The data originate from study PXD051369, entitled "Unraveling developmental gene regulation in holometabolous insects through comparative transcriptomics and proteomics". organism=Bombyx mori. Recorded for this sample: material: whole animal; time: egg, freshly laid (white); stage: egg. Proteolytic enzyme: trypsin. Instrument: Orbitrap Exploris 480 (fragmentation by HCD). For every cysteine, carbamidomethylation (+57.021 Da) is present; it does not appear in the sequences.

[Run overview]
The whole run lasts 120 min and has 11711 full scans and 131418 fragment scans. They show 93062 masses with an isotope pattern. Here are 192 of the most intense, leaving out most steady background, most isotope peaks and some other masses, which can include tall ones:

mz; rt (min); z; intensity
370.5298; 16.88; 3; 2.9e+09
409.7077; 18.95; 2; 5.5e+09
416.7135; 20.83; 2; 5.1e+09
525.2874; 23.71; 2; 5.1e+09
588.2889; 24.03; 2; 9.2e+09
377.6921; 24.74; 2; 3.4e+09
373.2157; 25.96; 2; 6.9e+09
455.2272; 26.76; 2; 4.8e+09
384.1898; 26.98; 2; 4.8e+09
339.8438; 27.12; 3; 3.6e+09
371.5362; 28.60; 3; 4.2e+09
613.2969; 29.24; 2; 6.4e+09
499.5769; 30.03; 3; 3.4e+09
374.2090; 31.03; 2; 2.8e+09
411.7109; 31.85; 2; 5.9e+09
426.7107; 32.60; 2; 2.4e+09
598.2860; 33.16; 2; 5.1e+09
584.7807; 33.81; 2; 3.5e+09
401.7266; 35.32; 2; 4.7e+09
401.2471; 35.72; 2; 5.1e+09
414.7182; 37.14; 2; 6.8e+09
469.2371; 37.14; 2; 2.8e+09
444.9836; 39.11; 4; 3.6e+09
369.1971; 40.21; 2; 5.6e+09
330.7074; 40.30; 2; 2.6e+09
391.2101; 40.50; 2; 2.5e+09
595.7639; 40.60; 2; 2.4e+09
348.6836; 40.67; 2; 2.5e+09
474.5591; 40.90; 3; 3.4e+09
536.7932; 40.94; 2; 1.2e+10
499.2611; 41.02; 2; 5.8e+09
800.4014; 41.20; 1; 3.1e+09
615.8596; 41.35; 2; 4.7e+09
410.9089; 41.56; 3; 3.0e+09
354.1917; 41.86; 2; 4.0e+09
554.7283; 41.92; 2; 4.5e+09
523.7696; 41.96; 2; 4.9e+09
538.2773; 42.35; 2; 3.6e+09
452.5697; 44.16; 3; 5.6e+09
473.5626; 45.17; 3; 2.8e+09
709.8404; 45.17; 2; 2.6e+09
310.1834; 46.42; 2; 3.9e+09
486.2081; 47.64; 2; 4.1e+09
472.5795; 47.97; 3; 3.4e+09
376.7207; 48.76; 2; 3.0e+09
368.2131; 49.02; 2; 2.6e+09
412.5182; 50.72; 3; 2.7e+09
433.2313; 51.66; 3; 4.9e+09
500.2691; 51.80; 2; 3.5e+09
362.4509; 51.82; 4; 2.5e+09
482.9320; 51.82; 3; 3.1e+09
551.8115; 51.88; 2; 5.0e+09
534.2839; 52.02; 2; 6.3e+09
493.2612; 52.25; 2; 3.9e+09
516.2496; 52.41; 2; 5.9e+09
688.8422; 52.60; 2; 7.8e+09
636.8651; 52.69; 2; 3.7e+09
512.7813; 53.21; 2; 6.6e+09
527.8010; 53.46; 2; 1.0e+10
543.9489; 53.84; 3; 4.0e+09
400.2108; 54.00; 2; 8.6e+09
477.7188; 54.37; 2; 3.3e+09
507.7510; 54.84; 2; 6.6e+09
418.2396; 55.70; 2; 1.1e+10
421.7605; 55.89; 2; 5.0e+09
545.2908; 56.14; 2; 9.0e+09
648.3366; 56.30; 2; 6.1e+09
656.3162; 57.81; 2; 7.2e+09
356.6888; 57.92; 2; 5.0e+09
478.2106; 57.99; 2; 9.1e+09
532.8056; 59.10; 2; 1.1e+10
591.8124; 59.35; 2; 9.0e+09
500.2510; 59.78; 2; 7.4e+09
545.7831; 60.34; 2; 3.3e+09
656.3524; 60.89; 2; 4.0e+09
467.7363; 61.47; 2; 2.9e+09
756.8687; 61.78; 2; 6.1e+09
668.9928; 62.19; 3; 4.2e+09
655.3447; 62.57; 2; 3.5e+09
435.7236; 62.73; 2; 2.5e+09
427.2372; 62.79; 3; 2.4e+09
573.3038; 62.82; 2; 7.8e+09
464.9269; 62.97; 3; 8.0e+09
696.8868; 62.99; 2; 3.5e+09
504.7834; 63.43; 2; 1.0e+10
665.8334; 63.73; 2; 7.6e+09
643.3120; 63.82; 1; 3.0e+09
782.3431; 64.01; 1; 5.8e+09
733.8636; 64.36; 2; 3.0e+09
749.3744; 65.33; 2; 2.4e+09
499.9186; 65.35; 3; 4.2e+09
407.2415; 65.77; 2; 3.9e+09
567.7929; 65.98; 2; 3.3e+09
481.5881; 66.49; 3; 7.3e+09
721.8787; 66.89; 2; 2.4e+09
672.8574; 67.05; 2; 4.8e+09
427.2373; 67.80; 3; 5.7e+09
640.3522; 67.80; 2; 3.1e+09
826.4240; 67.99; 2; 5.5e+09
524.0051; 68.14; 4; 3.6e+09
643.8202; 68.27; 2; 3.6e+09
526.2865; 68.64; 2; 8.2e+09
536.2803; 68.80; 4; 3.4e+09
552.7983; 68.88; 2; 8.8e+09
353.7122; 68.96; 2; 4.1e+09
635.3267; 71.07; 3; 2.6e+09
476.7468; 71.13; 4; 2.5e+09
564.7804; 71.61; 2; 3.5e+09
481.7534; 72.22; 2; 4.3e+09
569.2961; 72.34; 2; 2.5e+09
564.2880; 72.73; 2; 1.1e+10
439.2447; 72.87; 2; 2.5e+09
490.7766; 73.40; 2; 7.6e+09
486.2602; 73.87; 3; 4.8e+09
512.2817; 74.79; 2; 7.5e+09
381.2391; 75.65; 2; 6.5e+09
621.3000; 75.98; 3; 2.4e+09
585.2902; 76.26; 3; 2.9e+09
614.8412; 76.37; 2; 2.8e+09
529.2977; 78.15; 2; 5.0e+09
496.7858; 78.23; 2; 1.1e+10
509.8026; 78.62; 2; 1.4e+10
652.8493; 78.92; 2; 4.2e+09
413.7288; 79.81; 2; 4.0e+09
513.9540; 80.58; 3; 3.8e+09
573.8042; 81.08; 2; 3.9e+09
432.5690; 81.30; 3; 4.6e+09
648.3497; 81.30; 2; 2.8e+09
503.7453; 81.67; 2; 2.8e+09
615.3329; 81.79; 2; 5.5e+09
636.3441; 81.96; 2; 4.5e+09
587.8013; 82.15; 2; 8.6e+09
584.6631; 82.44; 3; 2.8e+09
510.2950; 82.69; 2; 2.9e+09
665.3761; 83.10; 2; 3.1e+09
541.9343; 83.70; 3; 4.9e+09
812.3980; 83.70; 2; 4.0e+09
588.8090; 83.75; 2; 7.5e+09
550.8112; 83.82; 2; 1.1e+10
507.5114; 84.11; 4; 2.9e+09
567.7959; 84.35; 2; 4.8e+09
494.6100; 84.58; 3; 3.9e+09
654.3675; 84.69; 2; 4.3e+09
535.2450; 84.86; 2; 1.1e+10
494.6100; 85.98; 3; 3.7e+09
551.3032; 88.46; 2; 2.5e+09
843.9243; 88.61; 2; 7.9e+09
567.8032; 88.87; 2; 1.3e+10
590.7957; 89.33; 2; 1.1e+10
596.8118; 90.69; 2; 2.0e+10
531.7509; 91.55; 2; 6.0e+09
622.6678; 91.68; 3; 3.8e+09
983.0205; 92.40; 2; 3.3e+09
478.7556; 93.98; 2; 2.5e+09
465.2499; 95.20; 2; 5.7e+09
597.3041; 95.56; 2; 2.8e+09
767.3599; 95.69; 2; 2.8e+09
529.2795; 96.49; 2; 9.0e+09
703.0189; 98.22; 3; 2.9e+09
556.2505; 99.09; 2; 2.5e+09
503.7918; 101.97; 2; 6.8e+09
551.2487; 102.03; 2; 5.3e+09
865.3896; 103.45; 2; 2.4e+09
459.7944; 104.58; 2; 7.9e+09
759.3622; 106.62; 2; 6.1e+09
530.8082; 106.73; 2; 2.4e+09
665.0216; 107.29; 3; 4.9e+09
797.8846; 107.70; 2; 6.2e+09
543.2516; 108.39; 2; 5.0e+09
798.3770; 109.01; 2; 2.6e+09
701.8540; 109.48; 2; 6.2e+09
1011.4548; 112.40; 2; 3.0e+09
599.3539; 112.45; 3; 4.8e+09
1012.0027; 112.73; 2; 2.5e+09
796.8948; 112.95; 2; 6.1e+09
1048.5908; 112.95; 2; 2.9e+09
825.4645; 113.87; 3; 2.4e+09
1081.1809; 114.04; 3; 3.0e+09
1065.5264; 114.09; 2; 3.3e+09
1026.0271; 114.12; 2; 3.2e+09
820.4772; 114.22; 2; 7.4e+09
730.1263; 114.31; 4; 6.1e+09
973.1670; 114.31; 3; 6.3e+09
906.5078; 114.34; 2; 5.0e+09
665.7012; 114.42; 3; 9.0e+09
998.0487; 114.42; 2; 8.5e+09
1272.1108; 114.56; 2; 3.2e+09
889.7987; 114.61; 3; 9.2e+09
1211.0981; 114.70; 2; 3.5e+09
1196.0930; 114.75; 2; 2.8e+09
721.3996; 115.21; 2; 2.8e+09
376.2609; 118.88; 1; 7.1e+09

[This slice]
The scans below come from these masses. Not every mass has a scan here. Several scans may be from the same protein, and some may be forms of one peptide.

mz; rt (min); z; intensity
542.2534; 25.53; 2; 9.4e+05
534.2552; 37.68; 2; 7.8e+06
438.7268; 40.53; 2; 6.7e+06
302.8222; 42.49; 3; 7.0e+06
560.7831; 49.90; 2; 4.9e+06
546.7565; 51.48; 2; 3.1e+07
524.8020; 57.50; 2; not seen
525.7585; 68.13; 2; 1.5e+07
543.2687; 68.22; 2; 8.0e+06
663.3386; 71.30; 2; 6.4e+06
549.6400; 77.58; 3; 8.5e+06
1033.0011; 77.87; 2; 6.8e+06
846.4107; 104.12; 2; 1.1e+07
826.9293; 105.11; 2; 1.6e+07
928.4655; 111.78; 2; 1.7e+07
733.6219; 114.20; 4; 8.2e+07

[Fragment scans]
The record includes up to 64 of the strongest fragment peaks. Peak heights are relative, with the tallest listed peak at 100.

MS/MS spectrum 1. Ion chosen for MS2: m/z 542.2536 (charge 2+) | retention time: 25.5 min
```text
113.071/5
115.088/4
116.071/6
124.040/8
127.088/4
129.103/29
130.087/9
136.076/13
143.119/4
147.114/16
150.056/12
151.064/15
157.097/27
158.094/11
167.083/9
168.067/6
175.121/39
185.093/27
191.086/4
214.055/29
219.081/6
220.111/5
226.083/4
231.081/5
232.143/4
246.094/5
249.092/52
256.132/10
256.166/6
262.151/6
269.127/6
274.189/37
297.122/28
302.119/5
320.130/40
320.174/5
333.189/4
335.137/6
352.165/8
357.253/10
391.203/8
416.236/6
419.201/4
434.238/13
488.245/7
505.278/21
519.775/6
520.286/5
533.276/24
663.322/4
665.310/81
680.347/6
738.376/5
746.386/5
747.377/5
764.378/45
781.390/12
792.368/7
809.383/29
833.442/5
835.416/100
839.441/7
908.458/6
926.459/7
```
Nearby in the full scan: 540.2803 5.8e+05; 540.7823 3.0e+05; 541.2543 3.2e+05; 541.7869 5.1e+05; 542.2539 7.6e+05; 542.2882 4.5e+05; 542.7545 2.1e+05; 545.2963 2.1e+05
What it could be:
- TM(+15.99)AVCATTGR (prob. 99%)
Fragment assignments: y1 (175.121) | y2 (232.143) | y3 (333.189) | y4 (434.238) | y5 (505.278) | y6 (665.310) | y7 (764.378) | y8 (835.416) | b2 (249.092) | b3 (320.130) | b4 (419.201) | y1-NH3 (158.094) | y5-NH3 (488.245) | b2-CH4SO (185.093) | b2-H2O (231.081) | b3-CH4SO (256.132) | b3-H2O (302.119) | a4 (391.203) | int(M(+15.99)A-CO) (191.086) | int(M(+15.99)A) (219.081)

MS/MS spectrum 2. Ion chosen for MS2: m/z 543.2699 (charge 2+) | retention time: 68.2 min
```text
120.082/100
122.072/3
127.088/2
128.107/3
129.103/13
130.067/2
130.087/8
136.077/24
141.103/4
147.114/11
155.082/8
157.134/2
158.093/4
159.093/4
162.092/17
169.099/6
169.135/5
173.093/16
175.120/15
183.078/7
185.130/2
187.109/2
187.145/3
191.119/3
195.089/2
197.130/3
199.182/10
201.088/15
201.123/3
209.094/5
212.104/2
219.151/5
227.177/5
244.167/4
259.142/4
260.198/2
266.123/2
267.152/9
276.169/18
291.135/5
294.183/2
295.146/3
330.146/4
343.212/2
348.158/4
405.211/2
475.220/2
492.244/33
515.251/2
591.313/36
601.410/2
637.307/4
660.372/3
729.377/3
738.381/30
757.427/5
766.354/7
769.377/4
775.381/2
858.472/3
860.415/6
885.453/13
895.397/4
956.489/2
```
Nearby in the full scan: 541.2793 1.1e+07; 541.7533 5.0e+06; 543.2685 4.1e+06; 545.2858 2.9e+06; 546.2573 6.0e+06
What it could be:
- EAFFVSETR (prob. 99%)
Fragment assignments: y1 (175.120) | y2 (276.169) | y3 (405.211) | y4 (492.244) | y5 (591.313) | y6 (738.381) | y7 (885.453) | y8 (956.489) | b2 (201.088) | b3 (348.158) | y1-NH3 (158.093) | y2-NH3 (259.142) | y4-NH3 (475.220) | b2-H2O (183.078) | b3-H2O (330.146) | a2 (173.093) | int(VS-H2O) (169.099) | int(VS) (187.109) | int(FF-CO) (267.152) | int(FF) (295.146) | F immonium (120.082)

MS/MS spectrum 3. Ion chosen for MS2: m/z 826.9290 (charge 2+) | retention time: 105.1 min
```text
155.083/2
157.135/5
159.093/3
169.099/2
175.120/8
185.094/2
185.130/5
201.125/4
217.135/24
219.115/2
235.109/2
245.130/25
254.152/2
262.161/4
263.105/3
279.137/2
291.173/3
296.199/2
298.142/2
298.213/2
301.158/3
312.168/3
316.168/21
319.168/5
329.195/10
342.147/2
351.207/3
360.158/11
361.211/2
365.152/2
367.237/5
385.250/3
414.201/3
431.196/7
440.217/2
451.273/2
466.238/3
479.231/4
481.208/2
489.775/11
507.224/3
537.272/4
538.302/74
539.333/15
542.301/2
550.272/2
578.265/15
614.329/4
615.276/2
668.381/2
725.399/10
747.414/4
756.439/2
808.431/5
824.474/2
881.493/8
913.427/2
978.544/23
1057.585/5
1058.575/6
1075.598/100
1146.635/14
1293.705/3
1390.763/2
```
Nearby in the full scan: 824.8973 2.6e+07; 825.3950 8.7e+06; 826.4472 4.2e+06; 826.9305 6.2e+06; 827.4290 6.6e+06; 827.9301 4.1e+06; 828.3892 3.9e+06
What it could be:
- FDPFAPPGVGEPIPGR (prob. 99%)
Fragment assignments: y1 (175.120) | y3 (329.195) | y5 (539.333) | y6 (668.381) | y7 (725.399) | y8 (824.474) | y9 (881.493) | y10 (978.544) | y10++ (489.775) | y11 (1075.598) | y11++ (538.302) | y12 (1146.635) | y13 (1293.705) | y14 (1390.763) | b2 (263.105) | b3 (360.158) | b4 (507.224) | b5 (578.265) | y3-NH3 (312.168) | y11-H2O (1057.585) | y11-NH3 (1058.575) | b3-H2O (342.147) | a2 (235.109) | a4 (479.231) | a5 (550.272) | int(PG) (155.083) | int(AP) (169.099) | int(PF-CO) (217.135) | int(FA) (219.115) | int(PF) (245.130) | int(PGV) (254.152) | int(PFA) (316.168) | int(PPGV) (351.207) | int(DPFA) (431.196) | int(PGVGE) (440.217) | int(PPGVGE) (537.272)

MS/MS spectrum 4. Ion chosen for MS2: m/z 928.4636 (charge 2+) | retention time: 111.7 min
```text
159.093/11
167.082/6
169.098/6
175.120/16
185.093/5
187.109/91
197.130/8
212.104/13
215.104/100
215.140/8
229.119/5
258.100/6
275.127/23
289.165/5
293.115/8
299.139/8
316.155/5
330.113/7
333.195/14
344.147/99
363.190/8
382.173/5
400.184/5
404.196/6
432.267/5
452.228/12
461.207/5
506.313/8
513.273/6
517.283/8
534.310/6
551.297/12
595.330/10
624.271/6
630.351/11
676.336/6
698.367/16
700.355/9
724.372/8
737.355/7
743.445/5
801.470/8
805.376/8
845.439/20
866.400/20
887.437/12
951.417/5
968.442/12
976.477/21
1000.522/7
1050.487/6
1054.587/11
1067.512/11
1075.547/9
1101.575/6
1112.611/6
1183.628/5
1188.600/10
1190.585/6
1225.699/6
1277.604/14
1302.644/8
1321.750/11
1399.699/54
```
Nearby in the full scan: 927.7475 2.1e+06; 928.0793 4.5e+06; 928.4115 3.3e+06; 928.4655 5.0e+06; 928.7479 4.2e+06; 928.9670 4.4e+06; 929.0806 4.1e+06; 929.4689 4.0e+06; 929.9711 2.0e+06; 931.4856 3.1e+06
What it could be:
- DVEIPNSTLYEYVWK (prob. 99%)
Fragment assignments: y2 (333.195) | y3 (432.267) | y4 (595.330) | y5 (724.372) | y6 (887.437) | y7 (1000.522) | y8 (1101.575) | y9 (1188.600) | y10 (1302.644) | y11 (1399.699) | y11++ (700.355) | b2 (215.104) | b3 (344.147) | b7-H2O (737.355) | a2 (187.109) | a3 (316.155) | int(TL-H2O) (197.130) | int(PN) (212.104) | int(TL) (215.140) | int(VE) (229.119) | int(YE) (293.115) | int(PNS) (299.139) | int(PNST) (400.184) | int(PNSTL) (513.273) | int(PNSTLY) (676.336) | W immonium (159.093)

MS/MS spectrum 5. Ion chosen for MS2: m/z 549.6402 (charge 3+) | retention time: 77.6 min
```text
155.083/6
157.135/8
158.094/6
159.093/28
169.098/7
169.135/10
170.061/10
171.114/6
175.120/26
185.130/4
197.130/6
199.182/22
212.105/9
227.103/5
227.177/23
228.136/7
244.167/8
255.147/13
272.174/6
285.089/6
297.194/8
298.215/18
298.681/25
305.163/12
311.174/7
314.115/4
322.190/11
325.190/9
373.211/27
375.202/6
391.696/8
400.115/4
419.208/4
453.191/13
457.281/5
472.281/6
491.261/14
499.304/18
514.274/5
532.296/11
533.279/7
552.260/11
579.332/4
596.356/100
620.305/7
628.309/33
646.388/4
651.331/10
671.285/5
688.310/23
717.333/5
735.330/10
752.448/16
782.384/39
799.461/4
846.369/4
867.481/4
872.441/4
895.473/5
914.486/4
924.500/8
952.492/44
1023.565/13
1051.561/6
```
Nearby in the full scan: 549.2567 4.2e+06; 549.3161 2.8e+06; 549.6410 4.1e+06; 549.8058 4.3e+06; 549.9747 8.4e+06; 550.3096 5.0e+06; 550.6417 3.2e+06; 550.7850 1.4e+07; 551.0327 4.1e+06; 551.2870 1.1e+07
What it could be:
- RDIENPGLGVPGGLPR (prob. 99%)
Fragment assignments: y1 (175.120) | y2 (272.174) | y5 (499.304) | y6 (596.356) | y6++ (298.681) | y8 (752.448) | b5 (628.309) | b7 (782.384) | b7++ (391.696) | b8 (895.473) | b9 (952.492) | b10 (1051.561) | y1-NH3 (158.094) | y2-NH3 (255.147) | y6-NH3 (579.332) | a8 (867.481) | a9 (924.500) | a10 (1023.565) | int(PG) (155.083) | int(VP-CO) (169.135) | int(GL) (171.114) | int(VP) (197.130) | int(NP) (212.105) | int(GLG) (228.136) | int(GVPG) (311.174) | int(PGLG) (325.190)

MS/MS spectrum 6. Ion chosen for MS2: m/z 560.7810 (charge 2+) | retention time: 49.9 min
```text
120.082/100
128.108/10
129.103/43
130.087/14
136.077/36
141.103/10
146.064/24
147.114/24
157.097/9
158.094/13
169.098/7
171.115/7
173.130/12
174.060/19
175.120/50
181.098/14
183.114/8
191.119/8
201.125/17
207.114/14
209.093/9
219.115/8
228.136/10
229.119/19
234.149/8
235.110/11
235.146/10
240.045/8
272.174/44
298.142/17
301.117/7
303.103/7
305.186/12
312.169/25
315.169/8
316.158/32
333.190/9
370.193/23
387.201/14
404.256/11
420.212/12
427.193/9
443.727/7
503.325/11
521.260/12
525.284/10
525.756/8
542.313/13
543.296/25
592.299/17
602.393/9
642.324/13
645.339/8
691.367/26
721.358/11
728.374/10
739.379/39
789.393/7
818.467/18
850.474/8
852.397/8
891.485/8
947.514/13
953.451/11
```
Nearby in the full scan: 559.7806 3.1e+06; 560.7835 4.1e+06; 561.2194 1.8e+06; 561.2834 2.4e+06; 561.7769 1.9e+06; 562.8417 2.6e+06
What it could be:
- (+42.01)-MESEVVKEK (prob. 90%)
Fragment assignments: y1 (147.114) | y3 (404.256) | y4 (503.325) | y5 (602.393) | y7 (818.467) | y8 (947.514) | b1 (174.060) | b2 (303.103) | y1-H2O (129.103) | y1-NH3 (130.087) | a1 (146.064)

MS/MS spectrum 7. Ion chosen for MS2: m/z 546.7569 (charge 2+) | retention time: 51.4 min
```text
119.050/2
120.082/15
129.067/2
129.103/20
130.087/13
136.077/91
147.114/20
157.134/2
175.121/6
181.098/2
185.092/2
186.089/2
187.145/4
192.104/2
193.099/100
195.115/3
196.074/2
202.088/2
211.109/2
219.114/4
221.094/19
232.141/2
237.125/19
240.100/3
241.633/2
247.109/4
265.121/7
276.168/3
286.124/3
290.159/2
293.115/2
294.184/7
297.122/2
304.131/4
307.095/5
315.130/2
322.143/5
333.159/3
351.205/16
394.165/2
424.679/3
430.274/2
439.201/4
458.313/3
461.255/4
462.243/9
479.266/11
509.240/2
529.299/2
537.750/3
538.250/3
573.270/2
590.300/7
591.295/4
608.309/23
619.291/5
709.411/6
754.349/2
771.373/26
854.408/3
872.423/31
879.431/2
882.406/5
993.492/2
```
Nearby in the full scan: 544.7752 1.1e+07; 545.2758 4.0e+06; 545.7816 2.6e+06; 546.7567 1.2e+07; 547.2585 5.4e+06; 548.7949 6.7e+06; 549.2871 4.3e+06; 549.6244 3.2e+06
What it could be:
- GYTYEQGFK (prob. 99%)
Fragment assignments: y1 (147.114) | y2 (294.184) | y3 (351.205) | y4 (479.266) | y5 (608.309) | y6 (771.373) | y7 (872.423) | b2 (221.094) | b3 (322.143) | y1-H2O (129.103) | y1-NH3 (130.087) | y4-H2O (461.255) | y4-NH3 (462.243) | y5-H2O (590.300) | y6-NH3 (754.349) | y7-H2O (854.408) | y8-H2O++ (509.240) | b3-H2O (304.131) | a2 (193.099) | precursor-H2O++ (537.750) | precursor-NH3++ (538.250) | int(QG) (186.089) | int(YT-CO) (237.125) | int(YT-H2O) (247.109) | int(YT) (265.121) | int(YE) (293.115) | int(EQG-H2O) (297.122) | int(EQG) (315.130) | int(QGF) (333.159) | int(TYE) (394.165) | F immonium (120.082) | Y immonium (136.077)

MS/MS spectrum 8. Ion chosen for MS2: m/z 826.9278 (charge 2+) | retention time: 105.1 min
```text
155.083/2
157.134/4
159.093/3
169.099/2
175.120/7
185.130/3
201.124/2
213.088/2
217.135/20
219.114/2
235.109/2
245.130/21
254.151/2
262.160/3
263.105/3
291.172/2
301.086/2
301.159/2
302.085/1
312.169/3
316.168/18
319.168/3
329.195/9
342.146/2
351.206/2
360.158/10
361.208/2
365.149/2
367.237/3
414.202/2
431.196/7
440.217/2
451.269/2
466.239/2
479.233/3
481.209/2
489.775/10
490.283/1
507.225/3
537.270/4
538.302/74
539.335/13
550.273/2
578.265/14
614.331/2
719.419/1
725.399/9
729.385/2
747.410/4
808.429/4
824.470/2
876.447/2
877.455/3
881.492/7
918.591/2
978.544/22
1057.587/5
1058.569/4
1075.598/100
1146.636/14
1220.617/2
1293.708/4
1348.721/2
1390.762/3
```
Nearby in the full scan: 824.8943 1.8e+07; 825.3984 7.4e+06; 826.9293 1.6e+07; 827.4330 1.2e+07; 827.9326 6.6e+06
The same precursor as scan 3 and at about the same time. Recurring here: scan 3's y9, y10, y10++, y11, y11++, y12, y13 and y14.
What it could be:
- FDPFAPPGVGEPIPGR (prob. 99%)
Fragment assignments: y1 (175.120) | y3 (329.195) | y5 (539.335) | y7 (725.399) | y8 (824.470) | y9 (881.492) | y10 (978.544) | y10++ (489.775) | y11 (1075.598) | y11++ (538.302) | y12 (1146.636) | y13 (1293.708) | y14 (1390.762) | b2 (263.105) | b3 (360.158) | b4 (507.225) | b5 (578.265) | y3-NH3 (312.169) | y11-H2O (1057.587) | y11-NH3 (1058.569) | b3-H2O (342.146) | a2 (235.109) | a4 (479.233) | a5 (550.273) | int(PG) (155.083) | int(AP) (169.099) | int(DP) (213.088) | int(PF-CO) (217.135) | int(FA) (219.114) | int(PF) (245.130) | int(PGV) (254.151) | int(PFA) (316.168) | int(PPGV) (351.206) | int(DPFA) (431.196) | int(PGVGE) (440.217) | int(PPGVGE) (537.270)

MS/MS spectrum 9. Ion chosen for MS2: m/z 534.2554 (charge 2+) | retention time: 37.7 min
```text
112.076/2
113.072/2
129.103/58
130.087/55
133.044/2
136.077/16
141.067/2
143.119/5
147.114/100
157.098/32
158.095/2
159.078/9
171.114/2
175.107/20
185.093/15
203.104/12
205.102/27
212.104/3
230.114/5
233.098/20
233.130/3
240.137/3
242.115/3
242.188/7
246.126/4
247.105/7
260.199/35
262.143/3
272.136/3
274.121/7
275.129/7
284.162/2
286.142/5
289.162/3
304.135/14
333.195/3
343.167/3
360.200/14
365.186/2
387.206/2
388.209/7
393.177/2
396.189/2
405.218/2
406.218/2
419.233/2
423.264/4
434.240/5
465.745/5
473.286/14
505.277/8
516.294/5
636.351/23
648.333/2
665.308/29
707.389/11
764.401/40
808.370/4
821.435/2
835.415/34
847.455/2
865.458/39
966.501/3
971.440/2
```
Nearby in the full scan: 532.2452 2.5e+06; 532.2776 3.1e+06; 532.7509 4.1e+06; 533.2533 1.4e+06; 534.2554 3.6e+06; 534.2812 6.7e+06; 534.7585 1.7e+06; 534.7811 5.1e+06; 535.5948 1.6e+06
Against scan 1, the neutral mass is about 16.00 Da lighter. Shared peaks include that scan's y3, y4, y5, y6 and y8. Shifted by that mass: scan 1's b2 to 233.098, b3 to 304.135.
What it could be:
- TMAVCATTGR (prob. 98%)
Fragment assignments: y3 (333.195) | y4 (434.240) | y5 (505.277) | y6 (665.308) | y8 (835.415) | b2 (233.098) | b3 (304.135) | y1-NH3 (158.095) | a2 (205.102) | C(cam) immonium (133.044)
Further peaks fit a co-eluting peptide: TTTGAYIANR [z=2] - b2 (203.104) | y2 (289.162) | y3 (360.200) | y4 (473.286) | y5 (636.351) | y6 (707.389) | y8 (865.458)

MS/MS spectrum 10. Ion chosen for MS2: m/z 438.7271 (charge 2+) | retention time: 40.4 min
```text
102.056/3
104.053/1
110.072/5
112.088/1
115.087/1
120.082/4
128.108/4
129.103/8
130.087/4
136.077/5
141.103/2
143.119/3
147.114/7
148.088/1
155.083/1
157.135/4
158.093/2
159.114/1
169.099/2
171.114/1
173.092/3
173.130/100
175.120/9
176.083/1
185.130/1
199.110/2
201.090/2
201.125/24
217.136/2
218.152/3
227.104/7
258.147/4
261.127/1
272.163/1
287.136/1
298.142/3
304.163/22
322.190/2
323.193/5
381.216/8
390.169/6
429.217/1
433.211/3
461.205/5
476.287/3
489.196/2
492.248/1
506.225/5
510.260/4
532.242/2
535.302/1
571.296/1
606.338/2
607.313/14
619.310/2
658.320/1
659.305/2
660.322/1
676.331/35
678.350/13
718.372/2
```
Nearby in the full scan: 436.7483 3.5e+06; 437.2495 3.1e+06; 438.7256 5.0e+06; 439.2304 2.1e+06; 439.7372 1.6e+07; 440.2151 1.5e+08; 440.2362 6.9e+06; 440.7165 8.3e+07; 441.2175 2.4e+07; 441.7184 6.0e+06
What it could be:
- SIGLSDER (prob. 98%)
Fragment assignments: y1 (175.120) | y2 (304.163) | y4 (506.225) | y5 (619.310) | y6 (676.331) | b2 (201.125) | b3 (258.147) | y1-NH3 (158.093) | y2-NH3 (287.136) | y4-NH3 (489.196) | y6-H2O (658.320) | y6-NH3 (659.305) | a2 (173.130) | int(IG-CO) (143.119) | int(IG) (171.114) | E immonium (102.056) | R-NH3 immonium (112.088)

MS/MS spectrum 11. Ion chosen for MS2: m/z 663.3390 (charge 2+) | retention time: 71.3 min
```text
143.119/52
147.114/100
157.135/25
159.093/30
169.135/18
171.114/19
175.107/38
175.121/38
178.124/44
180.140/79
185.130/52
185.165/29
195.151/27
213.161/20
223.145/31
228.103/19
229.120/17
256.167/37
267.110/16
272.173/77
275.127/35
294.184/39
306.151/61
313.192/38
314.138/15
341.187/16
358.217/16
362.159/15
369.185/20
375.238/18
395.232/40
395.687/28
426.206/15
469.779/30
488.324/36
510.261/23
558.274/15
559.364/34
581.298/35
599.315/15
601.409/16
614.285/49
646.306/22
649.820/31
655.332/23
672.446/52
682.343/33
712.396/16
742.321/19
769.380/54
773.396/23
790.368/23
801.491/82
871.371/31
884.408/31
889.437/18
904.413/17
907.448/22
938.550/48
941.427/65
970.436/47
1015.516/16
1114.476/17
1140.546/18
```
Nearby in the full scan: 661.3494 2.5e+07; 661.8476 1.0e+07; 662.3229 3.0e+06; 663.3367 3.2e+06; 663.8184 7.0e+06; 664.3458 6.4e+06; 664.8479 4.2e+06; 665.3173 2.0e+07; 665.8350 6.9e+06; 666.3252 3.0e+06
What it could be:
- LAAVVEESYMGR via the M+1 peak (prob. 90%)
Fragment assignments: y1 (175.121) | y6 (742.321) | y7 (871.371) | y8 (970.436) | y10 (1140.546) | b2 (185.130) | b3 (256.167) | b7 (712.396) | a2 (157.135)

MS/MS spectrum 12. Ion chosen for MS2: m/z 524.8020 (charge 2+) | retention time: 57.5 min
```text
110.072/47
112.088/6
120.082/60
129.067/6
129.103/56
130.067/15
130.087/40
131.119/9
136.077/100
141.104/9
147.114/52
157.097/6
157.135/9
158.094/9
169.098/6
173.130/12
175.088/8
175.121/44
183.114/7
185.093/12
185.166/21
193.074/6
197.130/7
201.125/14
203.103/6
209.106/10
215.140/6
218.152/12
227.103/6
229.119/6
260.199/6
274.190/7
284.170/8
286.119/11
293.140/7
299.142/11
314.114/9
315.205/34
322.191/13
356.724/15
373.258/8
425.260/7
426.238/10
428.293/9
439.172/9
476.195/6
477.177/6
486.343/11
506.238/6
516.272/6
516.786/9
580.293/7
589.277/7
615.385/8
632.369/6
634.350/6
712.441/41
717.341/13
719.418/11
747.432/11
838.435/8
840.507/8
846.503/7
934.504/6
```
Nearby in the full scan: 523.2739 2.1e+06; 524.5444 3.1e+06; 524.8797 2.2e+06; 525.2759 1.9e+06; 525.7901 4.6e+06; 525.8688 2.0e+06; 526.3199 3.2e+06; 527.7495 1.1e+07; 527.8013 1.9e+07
What it could be:
- TTVIDTASIK (prob. 90%)
Fragment assignments: y1 (147.114) | y2 (260.199) | y6 (634.350) | y7 (747.432) | y8 (846.503) | b2 (203.103) | y1-H2O (129.103) | y1-NH3 (130.087) | b2-H2O (185.093)

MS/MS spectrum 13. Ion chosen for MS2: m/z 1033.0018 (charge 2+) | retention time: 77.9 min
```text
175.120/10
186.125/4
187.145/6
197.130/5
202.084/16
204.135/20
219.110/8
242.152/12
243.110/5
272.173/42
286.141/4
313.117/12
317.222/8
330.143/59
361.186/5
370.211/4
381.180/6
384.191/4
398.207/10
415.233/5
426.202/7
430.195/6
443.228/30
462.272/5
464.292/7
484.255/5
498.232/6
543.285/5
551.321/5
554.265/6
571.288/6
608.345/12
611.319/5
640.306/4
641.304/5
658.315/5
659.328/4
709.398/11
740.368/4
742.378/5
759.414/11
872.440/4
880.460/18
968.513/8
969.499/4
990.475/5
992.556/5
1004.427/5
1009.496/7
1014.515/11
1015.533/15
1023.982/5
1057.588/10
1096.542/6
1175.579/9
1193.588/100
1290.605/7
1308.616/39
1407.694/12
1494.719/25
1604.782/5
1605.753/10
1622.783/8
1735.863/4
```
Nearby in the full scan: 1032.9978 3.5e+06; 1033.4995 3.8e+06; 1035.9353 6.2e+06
What it could be:
- SNQLQSVDPSEGNTGSFLGK (prob. 99%)
Fragment assignments: y2 (204.135) | y3 (317.222) | y4 (464.292) | y5 (551.321) | y6 (608.345) | y7 (709.398) | y9 (880.460) | y10 (1009.496) | y11 (1096.542) | y12 (1193.588) | y13 (1308.616) | y14 (1407.694) | y15 (1494.719) | y16 (1622.783) | y17 (1735.863) | b2 (202.084) | b3 (330.143) | b4 (443.228) | b5 (571.288) | b6 (658.315) | y2-H2O (186.125) | y12-H2O (1175.579) | y13-H2O (1290.605) | y16-H2O (1604.782) | y16-NH3 (1605.753) | b3-NH3 (313.117) | b4-NH3 (426.202) | b5-NH3 (554.265) | b6-H2O (640.306) | b7-NH3 (740.368) | a4 (415.233) | int(QL) (242.152) | int(NQ) (243.110) | int(QLQ) (370.211) | int(QSVD) (430.195) | int(NQLQ) (484.255)

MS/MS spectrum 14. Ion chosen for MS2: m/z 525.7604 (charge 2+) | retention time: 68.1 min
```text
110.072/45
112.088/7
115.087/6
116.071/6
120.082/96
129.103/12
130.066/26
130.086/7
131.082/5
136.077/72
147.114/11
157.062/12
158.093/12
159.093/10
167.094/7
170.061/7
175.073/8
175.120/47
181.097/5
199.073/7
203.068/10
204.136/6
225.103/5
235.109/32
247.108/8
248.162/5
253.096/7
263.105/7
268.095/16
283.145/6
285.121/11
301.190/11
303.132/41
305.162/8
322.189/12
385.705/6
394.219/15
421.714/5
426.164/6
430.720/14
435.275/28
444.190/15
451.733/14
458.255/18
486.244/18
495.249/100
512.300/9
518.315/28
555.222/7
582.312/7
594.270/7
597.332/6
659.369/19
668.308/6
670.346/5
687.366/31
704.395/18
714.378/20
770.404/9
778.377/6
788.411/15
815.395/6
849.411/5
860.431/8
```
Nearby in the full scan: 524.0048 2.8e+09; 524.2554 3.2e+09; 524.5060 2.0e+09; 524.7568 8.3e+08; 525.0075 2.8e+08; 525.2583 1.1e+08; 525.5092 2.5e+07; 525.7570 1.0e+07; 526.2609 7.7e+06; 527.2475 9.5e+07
What it could be:
- DFEFSHIR (prob. 90%)
Fragment assignments: y1 (175.120) | y4 (512.300) | y5 (659.369) | y6 (788.411) | b2 (263.105) | y1-NH3 (158.093) | y6-H2O (770.404) | y6-H2O++ (385.705) | a2 (235.109) | H immonium (110.072) | R-NH3 immonium (112.088) | F immonium (120.082)

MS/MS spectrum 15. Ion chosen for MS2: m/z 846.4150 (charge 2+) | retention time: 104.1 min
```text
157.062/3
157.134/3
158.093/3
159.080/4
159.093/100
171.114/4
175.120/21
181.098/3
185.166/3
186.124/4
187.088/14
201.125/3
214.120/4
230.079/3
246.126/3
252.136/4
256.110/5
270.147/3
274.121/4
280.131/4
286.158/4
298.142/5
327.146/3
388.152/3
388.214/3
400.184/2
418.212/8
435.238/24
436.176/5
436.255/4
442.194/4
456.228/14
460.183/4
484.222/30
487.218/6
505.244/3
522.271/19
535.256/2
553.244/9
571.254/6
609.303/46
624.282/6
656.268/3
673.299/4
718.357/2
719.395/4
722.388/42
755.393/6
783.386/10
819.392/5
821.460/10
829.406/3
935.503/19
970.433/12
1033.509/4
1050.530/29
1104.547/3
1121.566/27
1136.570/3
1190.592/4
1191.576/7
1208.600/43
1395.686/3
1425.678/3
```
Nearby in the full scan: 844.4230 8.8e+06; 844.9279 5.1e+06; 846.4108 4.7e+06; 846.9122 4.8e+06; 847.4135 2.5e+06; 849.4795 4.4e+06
What it could be:
- (-17.03)-QSVWSADNVISSPYR (prob. 90%)
Fragment assignments: y1 (175.120) | y3 (435.238) | y4 (522.271) | y5 (609.303) | y6 (722.388) | y7 (821.460) | y8 (935.503) | y9 (1050.530) | y10 (1121.566) | y11 (1208.600) | b3 (298.142) | b4 (484.222) | b5 (571.254) | b9 (970.433) | y1-NH3 (158.093) | y3-NH3 (418.212) | y4-NH3 (505.244) | y9-NH3 (1033.509) | y10-NH3 (1104.547) | y11-H2O (1190.592) | y11-NH3 (1191.576) | b3-H2O (280.131) | b5-H2O (553.244) | b6-H2O (624.282) | a3 (270.147) | a4 (456.228) | int(NV-CO) (186.124) | int(IS) (201.125) | int(NV) (214.120) | int(DN) (230.079) | int(WS-CO) (246.126) | int(WS-H2O) (256.110) | int(WS) (274.121) | int(VW) (286.158) | int(SADN) (388.152) | int(ADNV) (400.184) | int(WSAD) (460.183) | W immonium (159.093)

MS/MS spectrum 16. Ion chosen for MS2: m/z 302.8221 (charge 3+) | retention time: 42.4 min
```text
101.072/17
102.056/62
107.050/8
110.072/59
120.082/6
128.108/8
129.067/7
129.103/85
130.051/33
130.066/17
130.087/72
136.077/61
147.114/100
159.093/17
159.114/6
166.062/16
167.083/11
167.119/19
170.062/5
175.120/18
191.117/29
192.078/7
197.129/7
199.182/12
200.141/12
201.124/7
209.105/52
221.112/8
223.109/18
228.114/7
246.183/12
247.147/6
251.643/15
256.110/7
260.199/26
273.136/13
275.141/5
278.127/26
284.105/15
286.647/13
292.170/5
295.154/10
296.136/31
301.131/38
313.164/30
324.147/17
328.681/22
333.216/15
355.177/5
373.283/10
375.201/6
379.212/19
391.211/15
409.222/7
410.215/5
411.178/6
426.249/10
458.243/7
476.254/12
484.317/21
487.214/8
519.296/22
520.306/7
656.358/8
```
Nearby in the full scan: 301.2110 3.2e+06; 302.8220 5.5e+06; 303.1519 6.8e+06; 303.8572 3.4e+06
What it could be:
- SYHWSVK (prob. 99%)
Fragment assignments: y1 (147.114) | y2 (246.183) | y3 (333.216) | y4 (519.296) | y5 (656.358) | y5++ (328.681) | y6++ (410.215) | y1-H2O (129.103) | y1-NH3 (130.087) | a2 (223.109) | int(HWS) (411.178) | int(YHW) (487.214) | H immonium (110.072) | Y immonium (136.077) | W immonium (159.093)

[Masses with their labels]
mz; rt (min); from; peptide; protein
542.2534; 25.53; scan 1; TM(+15.99)AVCATTGR; Luciferin 4-monooxygenase (A0A8R1WI92)
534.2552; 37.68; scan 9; TMAVCATTGR; Luciferin 4-monooxygenase (A0A8R1WI92)
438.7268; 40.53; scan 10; SIGLSDER; Proteasome inhibitor PI31 subunit (A0A8R1WJR8)
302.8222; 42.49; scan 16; SYHWSVK; RpL37
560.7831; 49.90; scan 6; (+42.01)-MESEVVKEK; Signal recognition particle receptor subunit beta (Q0N2R6)
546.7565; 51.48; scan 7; GYTYEQGFK; Luciferin 4-monooxygenase (A0A8R1WI92)
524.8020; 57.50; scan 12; TTVIDTASIK; Muscle LIM protein (Q2F677)
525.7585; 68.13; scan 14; DFEFSHIR; Signal recognition particle receptor subunit beta (Q0N2R6)
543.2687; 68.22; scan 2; EAFFVSETR; Serpin domain-containing protein (A0A8R2G9D2)
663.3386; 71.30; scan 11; LAAVVEESYMGR via the M+1 peak; Serpin domain-containing protein (A0A8R2G9D2)
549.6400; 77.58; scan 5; RDIENPGLGVPGGLPR; Proteasome inhibitor PI31 subunit (A0A8R1WJR8)
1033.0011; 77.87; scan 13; SNQLQSVDPSEGNTGSFLGK; Signal recognition particle receptor subunit beta (Q0N2R6)
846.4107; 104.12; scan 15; (-17.03)-QSVWSADNVISSPYR; Luciferin 4-monooxygenase (A0A8R1WI92)
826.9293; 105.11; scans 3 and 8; FDPFAPPGVGEPIPGR; Proteasome inhibitor PI31 subunit (A0A8R1WJR8)
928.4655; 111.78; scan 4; DVEIPNSTLYEYVWK; Luciferin 4-monooxygenase (A0A8R1WI92)
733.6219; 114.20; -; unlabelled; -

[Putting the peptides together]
- Scans 1, 4, 7, 9 and 15: 4 peptides of Luciferin 4-monooxygenase (101747041, A0A8R1WI92). These scans cover residues 20-49 and 58-76 of its 563 residues.
- Scans 2 and 11: 2 peptides of Serpin domain-containing protein (100126553, A0A8R2G9D2). These scans cover residues 217-225 and 287-298 of its 413 residues.
- Scans 3, 5, 8 and 10: 3 peptides of Proteasome inhibitor PI31 subunit (101736771, A0A8R1WJR8). These scans cover residues 42-49, 222-237 and 246-261 of its 282 residues.
- Scans 6, 13 and 14: 3 peptides of Signal recognition particle receptor subunit beta (778523, Q0N2R6). These scans cover residues 1-9, 189-208 and 212-219 of its 280 residues.